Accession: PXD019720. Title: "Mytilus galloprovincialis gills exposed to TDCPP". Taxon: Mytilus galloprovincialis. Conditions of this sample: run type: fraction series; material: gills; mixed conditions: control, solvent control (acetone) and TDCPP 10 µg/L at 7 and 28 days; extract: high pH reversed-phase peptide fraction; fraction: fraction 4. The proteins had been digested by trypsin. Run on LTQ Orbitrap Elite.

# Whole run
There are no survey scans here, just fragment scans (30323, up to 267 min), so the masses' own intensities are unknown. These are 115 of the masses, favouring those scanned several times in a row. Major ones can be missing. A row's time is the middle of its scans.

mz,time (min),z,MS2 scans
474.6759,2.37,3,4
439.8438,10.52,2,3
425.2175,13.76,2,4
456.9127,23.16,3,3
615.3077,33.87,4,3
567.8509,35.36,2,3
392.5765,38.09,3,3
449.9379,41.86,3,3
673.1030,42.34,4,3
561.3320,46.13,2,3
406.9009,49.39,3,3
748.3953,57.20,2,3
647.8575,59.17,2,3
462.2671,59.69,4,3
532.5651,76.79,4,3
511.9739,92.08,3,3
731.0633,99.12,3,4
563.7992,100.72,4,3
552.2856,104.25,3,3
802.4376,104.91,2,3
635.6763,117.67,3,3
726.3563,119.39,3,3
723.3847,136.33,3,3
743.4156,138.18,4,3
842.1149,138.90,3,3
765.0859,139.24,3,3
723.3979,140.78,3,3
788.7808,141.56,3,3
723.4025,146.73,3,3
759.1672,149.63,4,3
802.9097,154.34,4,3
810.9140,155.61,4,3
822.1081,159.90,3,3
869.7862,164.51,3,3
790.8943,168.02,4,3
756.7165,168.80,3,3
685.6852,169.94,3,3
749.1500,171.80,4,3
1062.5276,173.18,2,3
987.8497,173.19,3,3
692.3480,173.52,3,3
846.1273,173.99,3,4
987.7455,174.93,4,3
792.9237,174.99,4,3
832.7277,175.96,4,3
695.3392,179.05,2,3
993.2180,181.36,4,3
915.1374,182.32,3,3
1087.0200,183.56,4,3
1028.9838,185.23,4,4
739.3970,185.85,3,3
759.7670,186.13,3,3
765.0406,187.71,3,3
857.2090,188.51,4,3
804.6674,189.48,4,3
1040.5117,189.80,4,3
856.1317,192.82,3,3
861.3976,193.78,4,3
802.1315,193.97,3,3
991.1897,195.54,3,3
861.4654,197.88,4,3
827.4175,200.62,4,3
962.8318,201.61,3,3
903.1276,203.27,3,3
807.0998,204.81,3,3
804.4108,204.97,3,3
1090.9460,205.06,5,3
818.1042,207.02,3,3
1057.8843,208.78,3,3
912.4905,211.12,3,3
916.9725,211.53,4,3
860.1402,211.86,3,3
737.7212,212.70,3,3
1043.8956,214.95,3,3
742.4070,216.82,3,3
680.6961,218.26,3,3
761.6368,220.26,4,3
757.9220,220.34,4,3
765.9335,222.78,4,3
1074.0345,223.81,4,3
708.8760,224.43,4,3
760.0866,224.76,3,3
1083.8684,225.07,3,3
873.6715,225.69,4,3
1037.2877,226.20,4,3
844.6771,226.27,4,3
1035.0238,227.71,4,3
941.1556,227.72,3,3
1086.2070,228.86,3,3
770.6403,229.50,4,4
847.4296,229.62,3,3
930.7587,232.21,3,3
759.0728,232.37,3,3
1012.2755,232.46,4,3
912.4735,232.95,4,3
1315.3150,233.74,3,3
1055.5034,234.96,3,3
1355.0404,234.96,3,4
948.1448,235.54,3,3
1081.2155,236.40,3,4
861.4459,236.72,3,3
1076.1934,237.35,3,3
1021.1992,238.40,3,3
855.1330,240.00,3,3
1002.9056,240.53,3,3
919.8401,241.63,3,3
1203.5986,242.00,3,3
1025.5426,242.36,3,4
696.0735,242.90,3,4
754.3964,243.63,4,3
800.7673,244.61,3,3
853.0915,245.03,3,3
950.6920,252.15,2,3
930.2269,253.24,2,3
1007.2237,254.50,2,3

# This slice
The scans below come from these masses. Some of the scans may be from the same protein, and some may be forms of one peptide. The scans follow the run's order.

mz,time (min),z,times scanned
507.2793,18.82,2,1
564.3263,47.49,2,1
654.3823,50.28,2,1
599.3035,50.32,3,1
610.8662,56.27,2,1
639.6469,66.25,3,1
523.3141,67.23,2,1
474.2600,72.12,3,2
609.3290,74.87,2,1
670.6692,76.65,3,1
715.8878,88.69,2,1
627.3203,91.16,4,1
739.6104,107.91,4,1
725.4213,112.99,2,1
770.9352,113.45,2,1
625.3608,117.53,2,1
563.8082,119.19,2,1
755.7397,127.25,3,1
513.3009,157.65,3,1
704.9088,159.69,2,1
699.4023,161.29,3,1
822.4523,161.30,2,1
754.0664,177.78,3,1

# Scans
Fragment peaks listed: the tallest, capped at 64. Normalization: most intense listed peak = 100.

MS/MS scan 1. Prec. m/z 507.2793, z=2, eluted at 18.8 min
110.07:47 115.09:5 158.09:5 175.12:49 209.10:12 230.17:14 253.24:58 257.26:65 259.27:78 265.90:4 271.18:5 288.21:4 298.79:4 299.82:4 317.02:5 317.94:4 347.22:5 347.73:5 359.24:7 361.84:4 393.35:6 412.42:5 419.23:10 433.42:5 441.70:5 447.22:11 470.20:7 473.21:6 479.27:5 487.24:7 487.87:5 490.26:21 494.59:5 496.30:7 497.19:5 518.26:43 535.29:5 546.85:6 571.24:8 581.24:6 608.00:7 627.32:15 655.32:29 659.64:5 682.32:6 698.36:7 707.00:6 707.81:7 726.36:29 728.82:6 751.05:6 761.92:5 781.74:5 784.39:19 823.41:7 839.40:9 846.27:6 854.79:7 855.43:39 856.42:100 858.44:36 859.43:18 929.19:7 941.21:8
What it could be:
1. [TMT6plex]-GC[Carbamidomethyl]AHALR	0.95
Ions assigned:
| m/z | ion |
|---|---|
| 175.12 | y1 |
| 110.07 | imm H |
| 518.26 | b3 |
| 655.32 | b4 |
| 726.36 | b5 |
| 490.26 | a3 |
| 627.32 | a4 |
| 230.17 | intact tag |
| 447.22 | b2 |
| 419.23 | a2 |
| 698.36 | a5 |
| 359.24 | y3 |
| 496.30 | y4 |
| 158.09 | y1-NH3 |
| 271.18 | y2-NH3 |
| 479.27 | y4-NH3 |
| 288.21 | y2 |

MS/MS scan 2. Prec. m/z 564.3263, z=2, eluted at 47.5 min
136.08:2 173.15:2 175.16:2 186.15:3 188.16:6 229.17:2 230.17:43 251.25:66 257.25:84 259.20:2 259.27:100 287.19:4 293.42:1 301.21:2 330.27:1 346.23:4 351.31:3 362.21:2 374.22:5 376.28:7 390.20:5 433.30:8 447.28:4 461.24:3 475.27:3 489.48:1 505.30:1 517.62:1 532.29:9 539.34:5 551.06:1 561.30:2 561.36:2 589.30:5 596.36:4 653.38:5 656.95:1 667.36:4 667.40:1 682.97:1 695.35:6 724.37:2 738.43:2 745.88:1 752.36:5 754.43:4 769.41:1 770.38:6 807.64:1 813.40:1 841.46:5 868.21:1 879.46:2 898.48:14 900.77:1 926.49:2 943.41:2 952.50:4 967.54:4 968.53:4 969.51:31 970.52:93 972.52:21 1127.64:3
What it could be:
1. [TMT6plex]-GSTGYGK[TMT6plex]	0.90
Ions assigned:
| m/z | ion |
|---|---|
| 230.17 | intact tag |
| 532.29 | b4 |
| 433.30 | y2 |
| 376.28 | y1 |
| 695.35 | b5 |
| 841.46 | y6 |
| 374.22 | b2 |
| 653.38 | y4 |
| 754.43 | y5 |
| 287.19 | b1 |
| 346.23 | a2 |
| 596.36 | y3 |
| 667.36 | a5 |
| 447.28 | a3 |
| 1127.64 | prec |
| 475.27 | b3 |
| 136.08 | imm Y |
| 259.20 | a1 |

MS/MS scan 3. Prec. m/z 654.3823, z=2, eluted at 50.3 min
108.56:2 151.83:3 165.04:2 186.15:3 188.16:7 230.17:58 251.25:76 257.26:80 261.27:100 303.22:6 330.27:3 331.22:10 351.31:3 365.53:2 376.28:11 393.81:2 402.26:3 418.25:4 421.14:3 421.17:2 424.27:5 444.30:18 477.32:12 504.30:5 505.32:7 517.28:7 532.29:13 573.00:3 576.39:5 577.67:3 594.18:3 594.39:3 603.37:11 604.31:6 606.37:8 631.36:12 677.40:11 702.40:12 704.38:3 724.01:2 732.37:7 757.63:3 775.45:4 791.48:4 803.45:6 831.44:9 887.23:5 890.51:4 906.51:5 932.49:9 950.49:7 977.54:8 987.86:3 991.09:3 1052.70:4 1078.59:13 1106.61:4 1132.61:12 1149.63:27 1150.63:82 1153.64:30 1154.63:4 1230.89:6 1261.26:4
What it could be:
1. [TMT6plex]-TSNVATEK[TMT6plex]	0.99
Ions assigned:
| m/z | ion |
|---|---|
| 230.17 | intact tag |
| 532.29 | b3 |
| 631.36 | b4 |
| 702.40 | b5 |
| 677.40 | y4 |
| 376.28 | y1 |
| 603.37 | a4 |
| 331.22 | b1 |
| 932.49 | b7 |
| 606.37 | y3 |
| 977.54 | y7 |
| 505.32 | y2 |
| 303.22 | a1 |
| 803.45 | b6 |
| 504.30 | a3 |
| 890.51 | y6 |
| 418.25 | b2 |
| 775.45 | a6 |

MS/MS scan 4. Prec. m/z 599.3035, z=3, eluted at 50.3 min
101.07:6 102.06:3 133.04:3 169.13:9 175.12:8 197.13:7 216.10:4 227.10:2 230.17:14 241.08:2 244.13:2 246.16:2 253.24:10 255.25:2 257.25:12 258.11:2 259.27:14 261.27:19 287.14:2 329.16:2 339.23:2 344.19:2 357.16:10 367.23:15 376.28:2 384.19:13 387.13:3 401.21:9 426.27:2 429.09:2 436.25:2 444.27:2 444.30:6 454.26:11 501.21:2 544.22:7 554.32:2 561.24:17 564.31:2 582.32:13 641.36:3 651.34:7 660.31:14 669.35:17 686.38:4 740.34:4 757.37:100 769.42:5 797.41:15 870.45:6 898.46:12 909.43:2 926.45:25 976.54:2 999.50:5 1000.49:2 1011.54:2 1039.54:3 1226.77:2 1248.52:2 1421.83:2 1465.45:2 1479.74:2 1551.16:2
What it could be: unidentified

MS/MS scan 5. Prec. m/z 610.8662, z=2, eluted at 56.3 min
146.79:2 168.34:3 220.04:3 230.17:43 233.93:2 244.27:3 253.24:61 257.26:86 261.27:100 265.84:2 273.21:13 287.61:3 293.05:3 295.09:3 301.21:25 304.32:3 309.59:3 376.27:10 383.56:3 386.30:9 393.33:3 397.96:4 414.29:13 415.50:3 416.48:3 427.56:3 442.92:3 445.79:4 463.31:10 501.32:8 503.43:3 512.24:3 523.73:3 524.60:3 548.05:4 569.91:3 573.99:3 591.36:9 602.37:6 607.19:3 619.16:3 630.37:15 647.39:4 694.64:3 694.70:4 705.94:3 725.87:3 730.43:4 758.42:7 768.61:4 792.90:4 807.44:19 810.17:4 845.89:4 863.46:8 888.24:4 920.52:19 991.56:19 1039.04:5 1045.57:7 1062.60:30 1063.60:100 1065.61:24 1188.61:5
What it could be:
1. [TMT6plex]-ALSEQSK[TMT6plex]	0.98
Ions assigned:
| m/z | ion |
|---|---|
| 230.17 | intact tag |
| 301.21 | b1 |
| 807.44 | y5 |
| 920.52 | y6 |
| 630.37 | b4 |
| 414.29 | b2 |
| 273.21 | a1 |
| 463.31 | y2 |
| 376.27 | y1 |
| 591.36 | y3 |
| 386.30 | a2 |
| 501.32 | b3 |
| 758.42 | b5 |
| 602.37 | a4 |
| 730.43 | a5 |

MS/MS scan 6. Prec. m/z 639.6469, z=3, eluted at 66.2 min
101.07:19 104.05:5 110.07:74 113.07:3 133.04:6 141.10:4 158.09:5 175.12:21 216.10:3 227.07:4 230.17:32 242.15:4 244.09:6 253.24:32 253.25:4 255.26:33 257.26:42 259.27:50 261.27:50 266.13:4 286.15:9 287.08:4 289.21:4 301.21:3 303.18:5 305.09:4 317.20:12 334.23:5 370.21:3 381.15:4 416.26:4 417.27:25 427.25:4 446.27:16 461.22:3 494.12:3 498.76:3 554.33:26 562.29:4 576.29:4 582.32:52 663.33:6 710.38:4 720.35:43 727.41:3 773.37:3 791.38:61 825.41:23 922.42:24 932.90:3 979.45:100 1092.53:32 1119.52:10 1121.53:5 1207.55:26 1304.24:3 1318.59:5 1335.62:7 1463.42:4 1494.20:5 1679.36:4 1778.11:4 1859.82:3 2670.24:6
What it could be:
1. [TMT6plex]-SQHQDLGMAGSC[Carbamidomethyl]LQR	0.99
Ions assigned:
| m/z | ion |
|---|---|
| 979.45 | y9 |
| 110.07 | imm H |
| 791.38 | y7 |
| 582.32 | b3 |
| 720.35 | y6 |
| 230.17 | intact tag |
| 1092.53 | y10 |
| 1207.55 | y11 |
| 554.33 | a3 |
| 417.27 | a2 |
| 922.42 | y8 |
| 825.41 | b5 |
| 175.12 | y1 |
| 101.07 | imm Q |
| 317.20 | b1 |
| 286.15 | y2-NH3 |
| 1335.62 | y12 |
| 133.04 | imm C(cam) |
| 663.33 | y5 |
| 244.09 | int QD |
| 1318.59 | y12-NH3 |
| 303.18 | y2 |
| 104.05 | imm M |
| 158.09 | y1-NH3 |
| 416.26 | y3 |
| 427.25 | b2-H2O |
| 289.21 | a1 |
| 381.15 | int HQD |
| 242.15 | int LQ |
| 710.38 | b4 |
| 287.08 | int GSC[Carbamidomethyl]-H2O |
| 266.13 | int QH |
| 576.29 | y4 |
| 305.09 | int GSC[Carbamidomethyl] |
| 216.10 | int AGS |
| 773.37 | y7-H2O |

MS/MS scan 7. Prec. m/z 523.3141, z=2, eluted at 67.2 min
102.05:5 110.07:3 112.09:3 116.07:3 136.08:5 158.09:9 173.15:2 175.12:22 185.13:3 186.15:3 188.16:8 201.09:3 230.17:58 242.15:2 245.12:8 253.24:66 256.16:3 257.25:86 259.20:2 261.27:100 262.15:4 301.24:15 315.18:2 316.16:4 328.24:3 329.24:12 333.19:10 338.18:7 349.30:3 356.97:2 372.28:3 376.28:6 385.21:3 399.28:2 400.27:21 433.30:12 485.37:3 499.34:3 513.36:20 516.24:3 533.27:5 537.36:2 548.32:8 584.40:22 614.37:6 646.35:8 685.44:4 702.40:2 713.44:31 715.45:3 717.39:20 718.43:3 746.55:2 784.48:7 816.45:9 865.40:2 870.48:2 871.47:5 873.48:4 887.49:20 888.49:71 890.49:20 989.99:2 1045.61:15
What it could be:
1. [TMT6plex]-VALAEASR	0.99
Ions assigned:
| m/z | ion |
|---|---|
| 230.17 | intact tag |
| 713.44 | b5 |
| 584.40 | b4 |
| 175.12 | y1 |
| 400.27 | b2 |
| 513.36 | b3 |
| 717.39 | y7 |
| 301.24 | a1 |
| 329.24 | b1 |
| 333.19 | y3 |
| 158.09 | y1-NH3 |
| 245.12 | y2-NH3 |
| 646.35 | y6 |
| 784.48 | b6 |
| 102.05 | imm E |
| 533.27 | y5 |
| 316.16 | y3-NH3 |
| 262.15 | y2 |
| 685.44 | a5 |
| 516.24 | y5-NH3 |
| 385.21 | int ALAE |
| 372.28 | a2 |
| 112.09 | imm R-NH3 |
| 485.37 | a3 |
| 256.16 | int ALA |
| 315.18 | y3-H2O |

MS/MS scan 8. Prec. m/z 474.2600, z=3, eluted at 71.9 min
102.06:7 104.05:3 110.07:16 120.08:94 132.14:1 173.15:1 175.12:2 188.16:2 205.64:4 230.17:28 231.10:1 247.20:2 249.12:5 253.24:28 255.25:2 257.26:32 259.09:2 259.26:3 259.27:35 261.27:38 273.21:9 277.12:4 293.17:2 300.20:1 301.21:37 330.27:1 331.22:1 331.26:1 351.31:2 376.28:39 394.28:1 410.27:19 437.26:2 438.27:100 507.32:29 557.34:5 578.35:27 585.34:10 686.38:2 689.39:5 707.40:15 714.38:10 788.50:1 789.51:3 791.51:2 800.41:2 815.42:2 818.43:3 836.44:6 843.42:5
What it could be:
1. [TMT6plex]-AHFEEAMK[TMT6plex]	0.99
Ions assigned:
| m/z | ion |
|---|---|
| 438.27 | b2 |
| 120.08 | imm F |
| 376.28 | y1 |
| 301.21 | b1 |
| 507.32 | y2 |
| 230.17 | intact tag |
| 578.35 | y3 |
| 410.27 | a2 |
| 110.07 | imm H |
| 707.40 | y4 |
| 585.34 | b3 |
| 714.38 | b4 |
| 273.21 | a1 |
| 102.06 | imm E |
| 836.44 | y5 |
| 843.42 | b5 |
| 689.39 | y4-H2O |
| 249.12 | int FE-CO |
| 557.34 | a3 |
| 277.12 | int FE |
| 818.43 | y5-H2O |
| 104.05 | imm M |
| 686.38 | a4 |
| 815.42 | a5 |
| 259.09 | int EE |
| 293.17 | b3²⁺ |
| 231.10 | int EE-CO |

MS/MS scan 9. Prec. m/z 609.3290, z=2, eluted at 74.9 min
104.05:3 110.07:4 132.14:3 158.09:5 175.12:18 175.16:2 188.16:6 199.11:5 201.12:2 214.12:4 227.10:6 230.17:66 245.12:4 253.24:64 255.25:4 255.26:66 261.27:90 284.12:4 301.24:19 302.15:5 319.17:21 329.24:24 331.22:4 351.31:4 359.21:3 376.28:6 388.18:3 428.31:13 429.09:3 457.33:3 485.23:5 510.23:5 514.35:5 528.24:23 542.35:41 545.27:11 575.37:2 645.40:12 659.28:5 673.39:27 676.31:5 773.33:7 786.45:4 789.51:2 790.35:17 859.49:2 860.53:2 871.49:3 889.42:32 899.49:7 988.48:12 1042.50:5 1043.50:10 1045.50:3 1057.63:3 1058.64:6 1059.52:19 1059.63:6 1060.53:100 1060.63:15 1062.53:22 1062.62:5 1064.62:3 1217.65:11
What it could be:
1. [TMT6plex]-VVNMPEGSR	0.99
Ions assigned:
| m/z | ion |
|---|---|
| 230.17 | intact tag |
| 542.35 | b3 |
| 889.42 | y8 |
| 673.39 | b4 |
| 329.24 | b1 |
| 528.24 | y5-NH3 |
| 319.17 | y3 |
| 301.24 | a1 |
| 175.12 | y1 |
| 790.35 | y7 |
| 428.31 | b2 |
| 645.40 | a4 |
| 1217.65 | prec |
| 545.27 | y5 |
| 899.49 | b6 |
| 773.33 | y7-NH3 |
| 158.09 | y1-NH3 |
| 514.35 | a3 |
| 676.31 | y6 |
| 659.28 | y6-NH3 |
| 302.15 | y3-NH3 |
| 284.12 | int PEG |
| 245.12 | y2-NH3 |
| 871.49 | a6 |
| 104.05 | imm M |

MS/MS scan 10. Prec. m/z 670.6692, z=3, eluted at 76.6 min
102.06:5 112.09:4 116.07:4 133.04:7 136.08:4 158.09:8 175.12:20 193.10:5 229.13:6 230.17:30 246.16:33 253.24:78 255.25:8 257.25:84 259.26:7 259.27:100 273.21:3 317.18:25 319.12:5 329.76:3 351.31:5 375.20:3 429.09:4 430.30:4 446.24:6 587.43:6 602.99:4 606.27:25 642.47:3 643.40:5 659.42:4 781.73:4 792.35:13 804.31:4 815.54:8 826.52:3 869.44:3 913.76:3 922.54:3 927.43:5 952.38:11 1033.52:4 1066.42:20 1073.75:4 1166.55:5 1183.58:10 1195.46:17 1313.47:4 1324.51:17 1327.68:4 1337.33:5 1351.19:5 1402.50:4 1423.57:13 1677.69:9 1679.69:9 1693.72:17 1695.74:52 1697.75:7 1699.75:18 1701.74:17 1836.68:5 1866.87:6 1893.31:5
What it could be:
1. [TMT6plex]-K[TMT6plex]VEENC[Carbamidomethyl]WC[Carbamidomethyl]AEAR	0.99
Ions assigned:
| m/z | ion |
|---|---|
| 246.16 | y2 |
| 230.17 | intact tag |
| 606.27 | y5 |
| 175.12 | y1 |
| 1066.42 | y8 |
| 1324.51 | y10 |
| 1195.46 | y9 |
| 1423.57 | y11 |
| 792.35 | y6 |
| 952.38 | y7 |
| 158.09 | y1-NH3 |
| 815.54 | b3 |
| 133.04 | imm C(cam) |
| 229.13 | y2-NH3 |
| 587.43 | b1 |
| 446.24 | y4 |
| 102.06 | imm E |
| 112.09 | imm R-NH3 |
| 375.20 | y3 |

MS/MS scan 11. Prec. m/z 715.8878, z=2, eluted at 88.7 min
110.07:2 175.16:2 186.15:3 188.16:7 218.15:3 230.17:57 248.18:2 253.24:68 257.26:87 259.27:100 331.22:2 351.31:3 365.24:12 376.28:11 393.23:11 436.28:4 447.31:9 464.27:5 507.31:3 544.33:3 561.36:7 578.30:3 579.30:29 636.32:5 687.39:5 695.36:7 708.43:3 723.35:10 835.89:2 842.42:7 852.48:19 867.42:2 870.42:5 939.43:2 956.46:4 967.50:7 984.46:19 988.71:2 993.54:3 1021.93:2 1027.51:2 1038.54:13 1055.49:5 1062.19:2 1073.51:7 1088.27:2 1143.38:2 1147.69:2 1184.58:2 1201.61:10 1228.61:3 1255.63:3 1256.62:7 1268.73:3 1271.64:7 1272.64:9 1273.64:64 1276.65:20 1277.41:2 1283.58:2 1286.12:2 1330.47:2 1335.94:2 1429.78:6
What it could be:
1. [TMT6plex]-YADGSFNAK[TMT6plex]	0.99
Ions assigned:
| m/z | ion |
|---|---|
| 230.17 | intact tag |
| 579.30 | b3 |
| 852.48 | y6 |
| 984.46 | b7 |
| 1038.54 | y8 |
| 365.24 | a1 |
| 393.23 | b1 |
| 376.28 | y1 |
| 723.35 | b5 |
| 447.31 | y2 |
| 561.36 | y3 |
| 967.50 | y7 |
| 695.36 | a5 |
| 842.42 | a6 |
| 464.27 | b2 |
| 870.42 | b6 |
| 1055.49 | b8 |
| 636.32 | b4 |
| 436.28 | a2 |
| 956.46 | a7 |
| 708.43 | y4 |
| 544.33 | y3-NH3 |

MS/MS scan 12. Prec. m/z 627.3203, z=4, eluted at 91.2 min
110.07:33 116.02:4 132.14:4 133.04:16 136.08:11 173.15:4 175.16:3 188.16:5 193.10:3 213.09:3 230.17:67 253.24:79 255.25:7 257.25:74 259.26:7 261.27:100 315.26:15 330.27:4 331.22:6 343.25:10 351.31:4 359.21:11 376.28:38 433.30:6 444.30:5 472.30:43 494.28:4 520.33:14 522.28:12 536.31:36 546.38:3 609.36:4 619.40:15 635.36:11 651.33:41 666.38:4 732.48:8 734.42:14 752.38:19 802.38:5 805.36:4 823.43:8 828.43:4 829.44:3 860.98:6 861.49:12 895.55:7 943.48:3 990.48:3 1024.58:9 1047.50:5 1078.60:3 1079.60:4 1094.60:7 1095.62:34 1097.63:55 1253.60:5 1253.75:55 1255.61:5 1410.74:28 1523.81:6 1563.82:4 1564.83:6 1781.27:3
What it could be:
1. [TMT6plex]-IEHGYNVRPDLC[Carbamidomethyl]ATDC[Carbamidomethyl]K[TMT6plex]	0.99
Ions assigned:
| m/z | ion |
|---|---|
| 230.17 | intact tag |
| 472.30 | b2 |
| 651.33 | y3 |
| 376.28 | y1 |
| 536.31 | y2 |
| 110.07 | imm H |
| 1410.74 | b10 |
| 752.38 | y4 |
| 133.04 | imm C(cam) |
| 315.26 | a1 |
| 136.08 | imm Y |
| 343.25 | b1 |
| 1523.81 | b11 |
| 444.30 | a2 |
| 609.36 | b3 |
| 666.38 | b4 |
| 943.48 | b6 |
| 829.44 | b5 |

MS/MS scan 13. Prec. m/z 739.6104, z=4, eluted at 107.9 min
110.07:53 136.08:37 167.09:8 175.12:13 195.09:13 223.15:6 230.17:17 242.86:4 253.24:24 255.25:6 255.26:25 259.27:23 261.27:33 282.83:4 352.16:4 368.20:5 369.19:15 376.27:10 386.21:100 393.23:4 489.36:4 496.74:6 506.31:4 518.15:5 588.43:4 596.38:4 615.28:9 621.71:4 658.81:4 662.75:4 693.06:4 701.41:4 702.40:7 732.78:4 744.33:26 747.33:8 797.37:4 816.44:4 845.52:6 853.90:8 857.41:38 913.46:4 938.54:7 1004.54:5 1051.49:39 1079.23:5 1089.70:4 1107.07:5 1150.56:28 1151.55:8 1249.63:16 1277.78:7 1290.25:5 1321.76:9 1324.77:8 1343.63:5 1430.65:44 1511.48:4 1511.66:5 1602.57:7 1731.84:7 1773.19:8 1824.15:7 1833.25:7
What it could be:
1. [TMT6plex]-SIRDDNC[Carbamidomethyl]PENYIVVGHIENDPNR	0.99
Ions assigned:
| m/z | ion |
|---|---|
| 386.21 | y3 |
| 110.07 | imm H |
| 1430.65 | b10 |
| 1051.49 | y9 |
| 857.41 | y7 |
| 136.08 | imm Y |
| 1150.56 | y10 |
| 744.33 | y6 |
| 230.17 | intact tag |
| 1249.63 | y11 |
| 369.19 | y3-NH3 |
| 195.09 | int GH |
| 175.12 | y1 |
| 615.28 | y5 |
| 853.90 | b12²⁺ |
| 167.09 | int GH-CO |
| 368.20 | y3-H2O |
| 816.44 | b5 |
| 658.81 | b9²⁺ |
| 701.41 | b4 |
| 913.46 | b6-NH3 |

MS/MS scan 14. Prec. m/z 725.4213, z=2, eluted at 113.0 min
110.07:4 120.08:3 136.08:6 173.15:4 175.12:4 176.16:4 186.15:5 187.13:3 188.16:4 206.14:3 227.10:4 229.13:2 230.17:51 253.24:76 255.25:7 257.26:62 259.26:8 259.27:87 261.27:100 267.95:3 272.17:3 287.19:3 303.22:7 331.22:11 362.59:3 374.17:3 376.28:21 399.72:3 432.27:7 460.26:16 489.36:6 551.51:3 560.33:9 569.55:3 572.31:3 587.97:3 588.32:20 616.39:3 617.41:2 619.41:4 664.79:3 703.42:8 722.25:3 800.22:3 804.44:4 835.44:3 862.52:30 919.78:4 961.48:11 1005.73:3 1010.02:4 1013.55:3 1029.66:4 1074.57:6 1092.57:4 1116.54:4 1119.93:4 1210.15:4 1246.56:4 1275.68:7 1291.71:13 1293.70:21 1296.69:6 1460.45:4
What it could be:
1. [TMT6plex]-TEQPFEIK[TMT6plex]	0.40
2. anything else	0.60
Ions assigned:
| m/z | ion |
|---|---|
| 230.17 | intact tag |
| 862.52 | y5 |
| 376.28 | y1 |
| 588.32 | b3 |
| 460.26 | b2 |
| 331.22 | b1 |
| 961.48 | b6 |
| 303.22 | a1 |
| 432.27 | a2 |
| 1074.57 | b7 |
| 489.36 | y2 |
| 120.08 | imm F |

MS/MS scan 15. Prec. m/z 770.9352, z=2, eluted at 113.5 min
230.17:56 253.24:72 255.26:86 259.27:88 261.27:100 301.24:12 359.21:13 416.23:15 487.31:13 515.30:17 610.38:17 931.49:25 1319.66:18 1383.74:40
What it could be:
1. [TMT6plex]-EGVTTVDFSK[TMT6plex]	0.90
Ions assigned:
| m/z | ion |
|---|---|
| 230.17 | intact tag |
| 931.49 | b7 |
| 610.38 | y3 |
| 515.30 | b3 |
| 416.23 | b2 |
| 487.31 | a3 |
| 359.21 | b1 |

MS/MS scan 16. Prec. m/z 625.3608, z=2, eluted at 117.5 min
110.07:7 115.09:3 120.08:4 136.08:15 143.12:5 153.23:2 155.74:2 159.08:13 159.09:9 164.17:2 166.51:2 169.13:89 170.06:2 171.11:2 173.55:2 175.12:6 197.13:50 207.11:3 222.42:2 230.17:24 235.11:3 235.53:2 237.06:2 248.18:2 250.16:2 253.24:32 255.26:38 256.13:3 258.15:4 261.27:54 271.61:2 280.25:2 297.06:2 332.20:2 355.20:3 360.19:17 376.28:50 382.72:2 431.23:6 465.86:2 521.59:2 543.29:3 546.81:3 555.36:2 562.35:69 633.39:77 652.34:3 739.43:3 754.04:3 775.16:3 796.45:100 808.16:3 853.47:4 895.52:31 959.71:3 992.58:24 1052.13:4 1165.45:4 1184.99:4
What it could be:
1. TGVPVYAWK[TMT6plex]	0.99
Ions assigned:
| m/z | ion |
|---|---|
| 796.45 | y4 |
| 169.13 | int VP-CO |
| 633.39 | y3 |
| 562.35 | y2 |
| 197.13 | int VP |
| 376.28 | y1 |
| 895.52 | y5 |
| 230.17 | intact tag |
| 992.58 | y6 |
| 360.19 | int PVY |
| 136.08 | imm Y |
| 159.08 | b2 |
| 159.09 | imm W |
| 431.23 | int PVYA |
| 258.15 | b3 |
| 355.20 | b4 |
| 235.11 | int YA |
| 207.11 | int YA-CO |

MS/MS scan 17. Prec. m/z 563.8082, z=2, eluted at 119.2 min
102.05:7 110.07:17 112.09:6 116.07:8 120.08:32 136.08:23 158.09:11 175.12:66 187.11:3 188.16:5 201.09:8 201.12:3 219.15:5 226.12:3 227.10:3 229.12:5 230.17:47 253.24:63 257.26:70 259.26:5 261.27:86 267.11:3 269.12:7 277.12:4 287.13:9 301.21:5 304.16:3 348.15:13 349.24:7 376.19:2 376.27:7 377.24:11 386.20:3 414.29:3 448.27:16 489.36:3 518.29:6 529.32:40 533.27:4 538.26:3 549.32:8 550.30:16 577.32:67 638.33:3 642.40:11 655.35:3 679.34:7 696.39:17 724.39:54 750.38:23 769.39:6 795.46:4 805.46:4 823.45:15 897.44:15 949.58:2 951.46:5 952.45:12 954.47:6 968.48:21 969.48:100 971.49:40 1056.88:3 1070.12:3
What it could be:
1. [TMT6plex]-FAEFVER	0.99
Ions assigned:
| m/z | ion |
|---|---|
| 577.32 | b3 |
| 175.12 | y1 |
| 724.39 | b4 |
| 230.17 | intact tag |
| 120.08 | imm F |
| 750.38 | y6 |
| 696.39 | a4 |
| 550.30 | y4 |
| 448.27 | b2 |
| 823.45 | b5 |
| 348.15 | int AEF |
| 377.24 | b1 |
| 158.09 | y1-NH3 |
| 287.13 | y2-NH3 |
| 549.32 | a3 |
| 349.24 | a1 |
| 102.05 | imm E |
| 679.34 | y5 |
| 112.09 | imm R-NH3 |
| 795.46 | a5 |
| 533.27 | y4-NH3 |
| 386.20 | y3-NH3 |
| 304.16 | y2 |
| 376.19 | int EFV |

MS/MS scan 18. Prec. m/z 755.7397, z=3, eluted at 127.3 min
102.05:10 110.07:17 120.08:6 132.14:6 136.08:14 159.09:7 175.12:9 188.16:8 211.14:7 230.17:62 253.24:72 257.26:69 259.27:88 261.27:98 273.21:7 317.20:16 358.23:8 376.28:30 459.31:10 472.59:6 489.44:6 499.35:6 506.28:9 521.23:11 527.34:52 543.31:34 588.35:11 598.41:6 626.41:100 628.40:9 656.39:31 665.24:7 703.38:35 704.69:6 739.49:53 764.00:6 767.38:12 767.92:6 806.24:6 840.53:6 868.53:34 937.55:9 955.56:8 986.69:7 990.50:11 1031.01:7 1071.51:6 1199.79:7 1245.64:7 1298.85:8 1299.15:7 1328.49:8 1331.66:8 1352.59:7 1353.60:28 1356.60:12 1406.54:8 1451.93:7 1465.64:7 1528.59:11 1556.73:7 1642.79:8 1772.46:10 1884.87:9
What it could be:
1. [TMT6plex]-SPIVLESTGTGNIDEM[Oxidation]K[TMT6plex]	0.99
Ions assigned:
| m/z | ion |
|---|---|
| 626.41 | b4 |
| 230.17 | intact tag |
| 739.49 | b5 |
| 527.34 | b3 |
| 703.38 | y4-CH4SO |
| 868.53 | b6 |
| 376.28 | y1 |
| 317.20 | b1 |
| 767.38 | y4 |
| 588.35 | y3-CH4SO |
| 102.05 | imm E |
| 459.31 | y2-CH4SO |
| 506.28 | y2-NH3 |
| 937.55 | b7-H2O |
| 955.56 | b7 |
| 598.41 | a4 |
| 840.53 | a6 |
| 499.35 | a3 |

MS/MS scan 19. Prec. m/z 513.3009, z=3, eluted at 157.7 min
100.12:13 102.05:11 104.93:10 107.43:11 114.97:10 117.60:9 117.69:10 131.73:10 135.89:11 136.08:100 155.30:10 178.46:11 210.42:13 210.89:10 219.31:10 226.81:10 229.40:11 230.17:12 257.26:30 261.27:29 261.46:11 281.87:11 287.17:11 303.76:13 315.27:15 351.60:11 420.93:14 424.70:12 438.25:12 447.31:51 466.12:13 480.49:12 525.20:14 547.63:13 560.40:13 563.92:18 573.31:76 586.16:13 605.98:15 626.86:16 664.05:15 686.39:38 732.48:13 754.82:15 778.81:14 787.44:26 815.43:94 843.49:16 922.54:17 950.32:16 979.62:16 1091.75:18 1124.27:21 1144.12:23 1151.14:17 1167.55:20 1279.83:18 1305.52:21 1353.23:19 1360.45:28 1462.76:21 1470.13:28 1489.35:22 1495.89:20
What it could be:
1. [TMT6plex]-DIDLEYLAK[TMT6plex]	0.95
Ions assigned:
| m/z | ion |
|---|---|
| 136.08 | imm Y |
| 815.43 | b5 |
| 573.31 | b3 |
| 447.31 | y2 |
| 686.39 | b4 |
| 787.44 | a5 |
| 560.40 | y3 |
| 230.17 | intact tag |
| 102.05 | imm E |

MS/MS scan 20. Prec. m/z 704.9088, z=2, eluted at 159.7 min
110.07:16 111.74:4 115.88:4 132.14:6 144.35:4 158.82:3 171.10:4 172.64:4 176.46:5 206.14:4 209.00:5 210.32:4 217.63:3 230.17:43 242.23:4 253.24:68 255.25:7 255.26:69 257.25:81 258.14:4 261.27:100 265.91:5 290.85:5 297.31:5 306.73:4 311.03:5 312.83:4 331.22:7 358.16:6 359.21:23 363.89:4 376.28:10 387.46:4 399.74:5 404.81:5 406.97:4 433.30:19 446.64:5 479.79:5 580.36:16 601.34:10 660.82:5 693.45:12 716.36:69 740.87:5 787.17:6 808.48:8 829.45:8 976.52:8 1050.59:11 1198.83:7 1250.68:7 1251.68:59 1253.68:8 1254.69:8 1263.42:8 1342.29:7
What it could be:
1. [TMT6plex]-ELEDIFGK[TMT6plex]	0.99
Ions assigned:
| m/z | ion |
|---|---|
| 716.36 | b4 |
| 230.17 | intact tag |
| 359.21 | b1 |
| 433.30 | y2 |
| 580.36 | y3 |
| 693.45 | y4 |
| 1050.59 | y7 |
| 601.34 | b3 |
| 376.28 | y1 |
| 808.48 | y5 |
| 976.52 | b6 |
| 829.45 | b5 |
| 331.22 | a1 |
| 358.16 | int LED |

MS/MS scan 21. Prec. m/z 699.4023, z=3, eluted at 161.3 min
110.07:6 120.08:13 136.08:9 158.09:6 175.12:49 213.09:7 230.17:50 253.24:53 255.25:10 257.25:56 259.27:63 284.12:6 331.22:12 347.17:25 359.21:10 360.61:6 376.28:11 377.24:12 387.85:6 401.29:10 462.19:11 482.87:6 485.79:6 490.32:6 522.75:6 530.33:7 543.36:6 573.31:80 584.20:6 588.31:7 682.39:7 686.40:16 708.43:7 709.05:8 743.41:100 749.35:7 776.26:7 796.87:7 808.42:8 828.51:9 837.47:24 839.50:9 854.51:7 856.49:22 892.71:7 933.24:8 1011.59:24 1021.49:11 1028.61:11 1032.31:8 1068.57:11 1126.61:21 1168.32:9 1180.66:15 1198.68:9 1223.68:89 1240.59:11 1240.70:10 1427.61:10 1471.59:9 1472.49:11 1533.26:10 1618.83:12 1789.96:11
What it could be:
1. [TMT6plex]-EVDIGIPDATGRLEILR	0.99
Ions assigned:
| m/z | ion |
|---|---|
| 743.41 | b5 |
| 1223.68 | y11-NH3 |
| 573.31 | b3 |
| 230.17 | intact tag |
| 175.12 | y1 |
| 1011.59 | y9-NH3 |
| 856.49 | b6 |
| 1126.61 | y10-NH3 |
| 686.40 | b4 |
| 331.22 | a1 |
| 1068.57 | b8 |
| 1240.70 | y11 |
| 401.29 | y3 |
| 359.21 | b1 |
| 828.51 | a6 |
| 839.50 | y7-NH3 |
| 530.33 | y4 |
| 213.09 | int PD |
| 158.09 | y1-NH3 |
| 284.12 | int PDA |

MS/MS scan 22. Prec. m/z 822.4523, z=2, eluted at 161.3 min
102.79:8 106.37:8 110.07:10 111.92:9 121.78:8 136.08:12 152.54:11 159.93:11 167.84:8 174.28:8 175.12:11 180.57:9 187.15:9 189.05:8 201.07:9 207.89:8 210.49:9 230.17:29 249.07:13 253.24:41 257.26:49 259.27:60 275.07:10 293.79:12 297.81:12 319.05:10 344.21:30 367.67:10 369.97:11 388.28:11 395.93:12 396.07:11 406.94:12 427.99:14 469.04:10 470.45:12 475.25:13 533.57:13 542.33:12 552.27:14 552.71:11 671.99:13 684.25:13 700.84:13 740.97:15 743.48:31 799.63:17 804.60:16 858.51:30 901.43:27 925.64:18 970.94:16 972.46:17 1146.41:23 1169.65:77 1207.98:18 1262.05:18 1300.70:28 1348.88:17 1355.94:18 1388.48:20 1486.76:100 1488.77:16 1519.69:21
What it could be:
1. [TMT6plex]-NMPVDDAITLIGR	0.80
2. anything else	0.20
Ions assigned:
| m/z | ion |
|---|---|
| 1169.65 | y11 |
| 743.48 | y7 |
| 858.51 | y8 |
| 344.21 | b1 |
| 230.17 | intact tag |
| 1300.70 | y12 |
| 901.43 | b6 |
| 972.46 | b7 |
| 475.25 | b2 |
| 542.33 | y5-NH3 |
| 175.12 | y1 |

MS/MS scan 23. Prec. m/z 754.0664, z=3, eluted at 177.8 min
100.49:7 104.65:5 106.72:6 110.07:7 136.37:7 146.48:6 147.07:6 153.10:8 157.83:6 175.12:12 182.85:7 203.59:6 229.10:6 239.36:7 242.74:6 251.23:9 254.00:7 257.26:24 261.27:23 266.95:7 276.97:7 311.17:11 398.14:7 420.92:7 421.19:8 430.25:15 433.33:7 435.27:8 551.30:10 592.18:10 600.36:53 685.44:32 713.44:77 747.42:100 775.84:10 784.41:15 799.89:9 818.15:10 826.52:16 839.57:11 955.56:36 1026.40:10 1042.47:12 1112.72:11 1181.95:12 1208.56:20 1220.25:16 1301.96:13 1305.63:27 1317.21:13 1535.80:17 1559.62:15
What it could be:
1. [TMT6plex]-EAIGLLEPMTNDPVNYVR	0.99
Ions assigned:
| m/z | ion |
|---|---|
| 747.42 | y6 |
| 713.44 | b5 |
| 600.36 | b4 |
| 955.56 | b7 |
| 685.44 | a5 |
| 1305.63 | y11 |
| 1208.56 | y10 |
| 826.52 | b6 |
| 430.25 | b2 |
| 175.12 | y1 |
| 311.17 | int PVN |
| 551.30 | y4 |
| 229.10 | int PM |

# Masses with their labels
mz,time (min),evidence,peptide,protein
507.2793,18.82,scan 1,[TMT6plex]-GC[Carbamidomethyl]AHALR,Adenosylhomocysteinase (A0A8B6DSL8)
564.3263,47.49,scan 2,[TMT6plex]-GSTGYGK[TMT6plex],Peptidase S9 prolyl oligopeptidase catalytic domain-containing protein (A0A8B6CZV8)
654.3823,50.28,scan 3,[TMT6plex]-TSNVATEK[TMT6plex],Aminopeptidase (A0A8B6HNS1)
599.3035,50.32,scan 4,not assigned,-
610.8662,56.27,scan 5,[TMT6plex]-ALSEQSK[TMT6plex],Aminopeptidase (A0A8B6HNS1)
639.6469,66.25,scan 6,[TMT6plex]-SQHQDLGMAGSC[Carbamidomethyl]LQR,"Collagen, type IV, alpha (A0A8B6CLB1)"
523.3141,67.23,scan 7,[TMT6plex]-VALAEASR,Tripeptidyl-peptidase 2 (A0A8B6H8W7)
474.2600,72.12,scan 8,[TMT6plex]-AHFEEAMK[TMT6plex],Transitional endoplasmic reticulum ATPase (A0A8B6DJV9)
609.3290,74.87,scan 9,[TMT6plex]-VVNMPEGSR,26S proteasome regulatory subunit N2 (A0A8B6GSK5)
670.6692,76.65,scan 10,[TMT6plex]-K[TMT6plex]VEENC[Carbamidomethyl]WC[Carbamidomethyl]AEAR,2-amino-3-carboxymuconate-6-semialdehyde decarboxylase (A0A8B6CKV7)
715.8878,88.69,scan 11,[TMT6plex]-YADGSFNAK[TMT6plex],Peptidase S9 prolyl oligopeptidase catalytic domain-containing protein (A0A8B6CZV8)
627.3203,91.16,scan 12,[TMT6plex]-IEHGYNVRPDLC[Carbamidomethyl]ATDC[Carbamidomethyl]K[TMT6plex],2-amino-3-carboxymuconate-6-semialdehyde decarboxylase (A0A8B6CKV7)
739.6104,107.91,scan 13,[TMT6plex]-SIRDDNC[Carbamidomethyl]PENYIVVGHIENDPNR,Coactosin-like protein (A0A8B6FSW2)
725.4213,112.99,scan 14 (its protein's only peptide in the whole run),[TMT6plex]-TEQPFEIK[TMT6plex] (only a guess),"E3 ubiquitin-protein ligase HUWE1 (A0A8B6D2Q9), if the peptide is right (rests on one peptide)"
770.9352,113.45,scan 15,[TMT6plex]-EGVTTVDFSK[TMT6plex],a variant or close relative of Dynein axonemal intermediate chain 4 (A0A8B6H5P5)
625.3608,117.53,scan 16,TGVPVYAWK[TMT6plex],Adenosylhomocysteinase (A0A8B6DSL8)
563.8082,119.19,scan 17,[TMT6plex]-FAEFVER,RRM domain-containing protein (A0A8B6BZT7)
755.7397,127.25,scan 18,[TMT6plex]-SPIVLESTGTGNIDEM[Oxidation]K[TMT6plex],Coactosin-like protein (A0A8B6FSW2)
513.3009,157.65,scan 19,[TMT6plex]-DIDLEYLAK[TMT6plex],Transitional endoplasmic reticulum ATPase (A0A8B6DJV9)
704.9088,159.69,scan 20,[TMT6plex]-ELEDIFGK[TMT6plex],RRM domain-containing protein (A0A8B6BZT7)
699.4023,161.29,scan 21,[TMT6plex]-EVDIGIPDATGRLEILR,Transitional endoplasmic reticulum ATPase (A0A8B6DJV9)
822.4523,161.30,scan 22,[TMT6plex]-NMPVDDAITLIGR (uncertain),"RRM domain-containing protein (A0A8B6BZT7), if the peptide is right"
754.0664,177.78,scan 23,[TMT6plex]-EAIGLLEPMTNDPVNYVR,26S proteasome regulatory subunit N2 (A0A8B6GSK5)

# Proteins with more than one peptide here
- Scans 1 and 16: 2 peptides of Adenosylhomocysteinase (MGAL_10B091492, A0A8B6DSL8). These scans cover residues 95-103 and 228-234 of its 433 residues.
- Scans 2 and 11: 2 peptides of Peptidase S9 prolyl oligopeptidase catalytic domain-containing protein (MGAL_10B015436, A0A8B6CZV8). These scans cover residues 159-167 and 485-491 of its 687 residues.
- Scans 3 and 5: 2 peptides of Aminopeptidase (MGAL_10B092216A, A0A8B6HNS1). These scans cover residues 495-501 and 801-808 of its 947 residues.
- Scans 8, 19 and 21: 3 peptides of Transitional endoplasmic reticulum ATPase (MGAL_10B073396, A0A8B6DJV9). These scans cover residues 307-323, 610-618 and 676-683 of its 745 residues.
- Scans 9 and 23: 2 peptides of 26S proteasome regulatory subunit N2 (MGAL_10B062801, A0A8B6GSK5). These scans cover residues 69-86 and 314-322 of its 376 residues.
- Scans 10 and 12: 2 peptides of 2-amino-3-carboxymuconate-6-semialdehyde decarboxylase (MGAL_10B011172, A0A8B6CKV7). These scans cover residues 48-59 and 236-252 of its 341 residues.
- Scans 13 and 18: 2 peptides of Coactosin-like protein (MGAL_10B065648, A0A8B6FSW2). These scans cover residues 19-41 and 217-233 of its 324 residues.
- Scans 17 and 20: 2 peptides of RRM domain-containing protein (MGAL_10B020971, A0A8B6BZT7). These scans cover residues 146-153 and 376-382 of its 705 residues. Scan 22 may belong here too.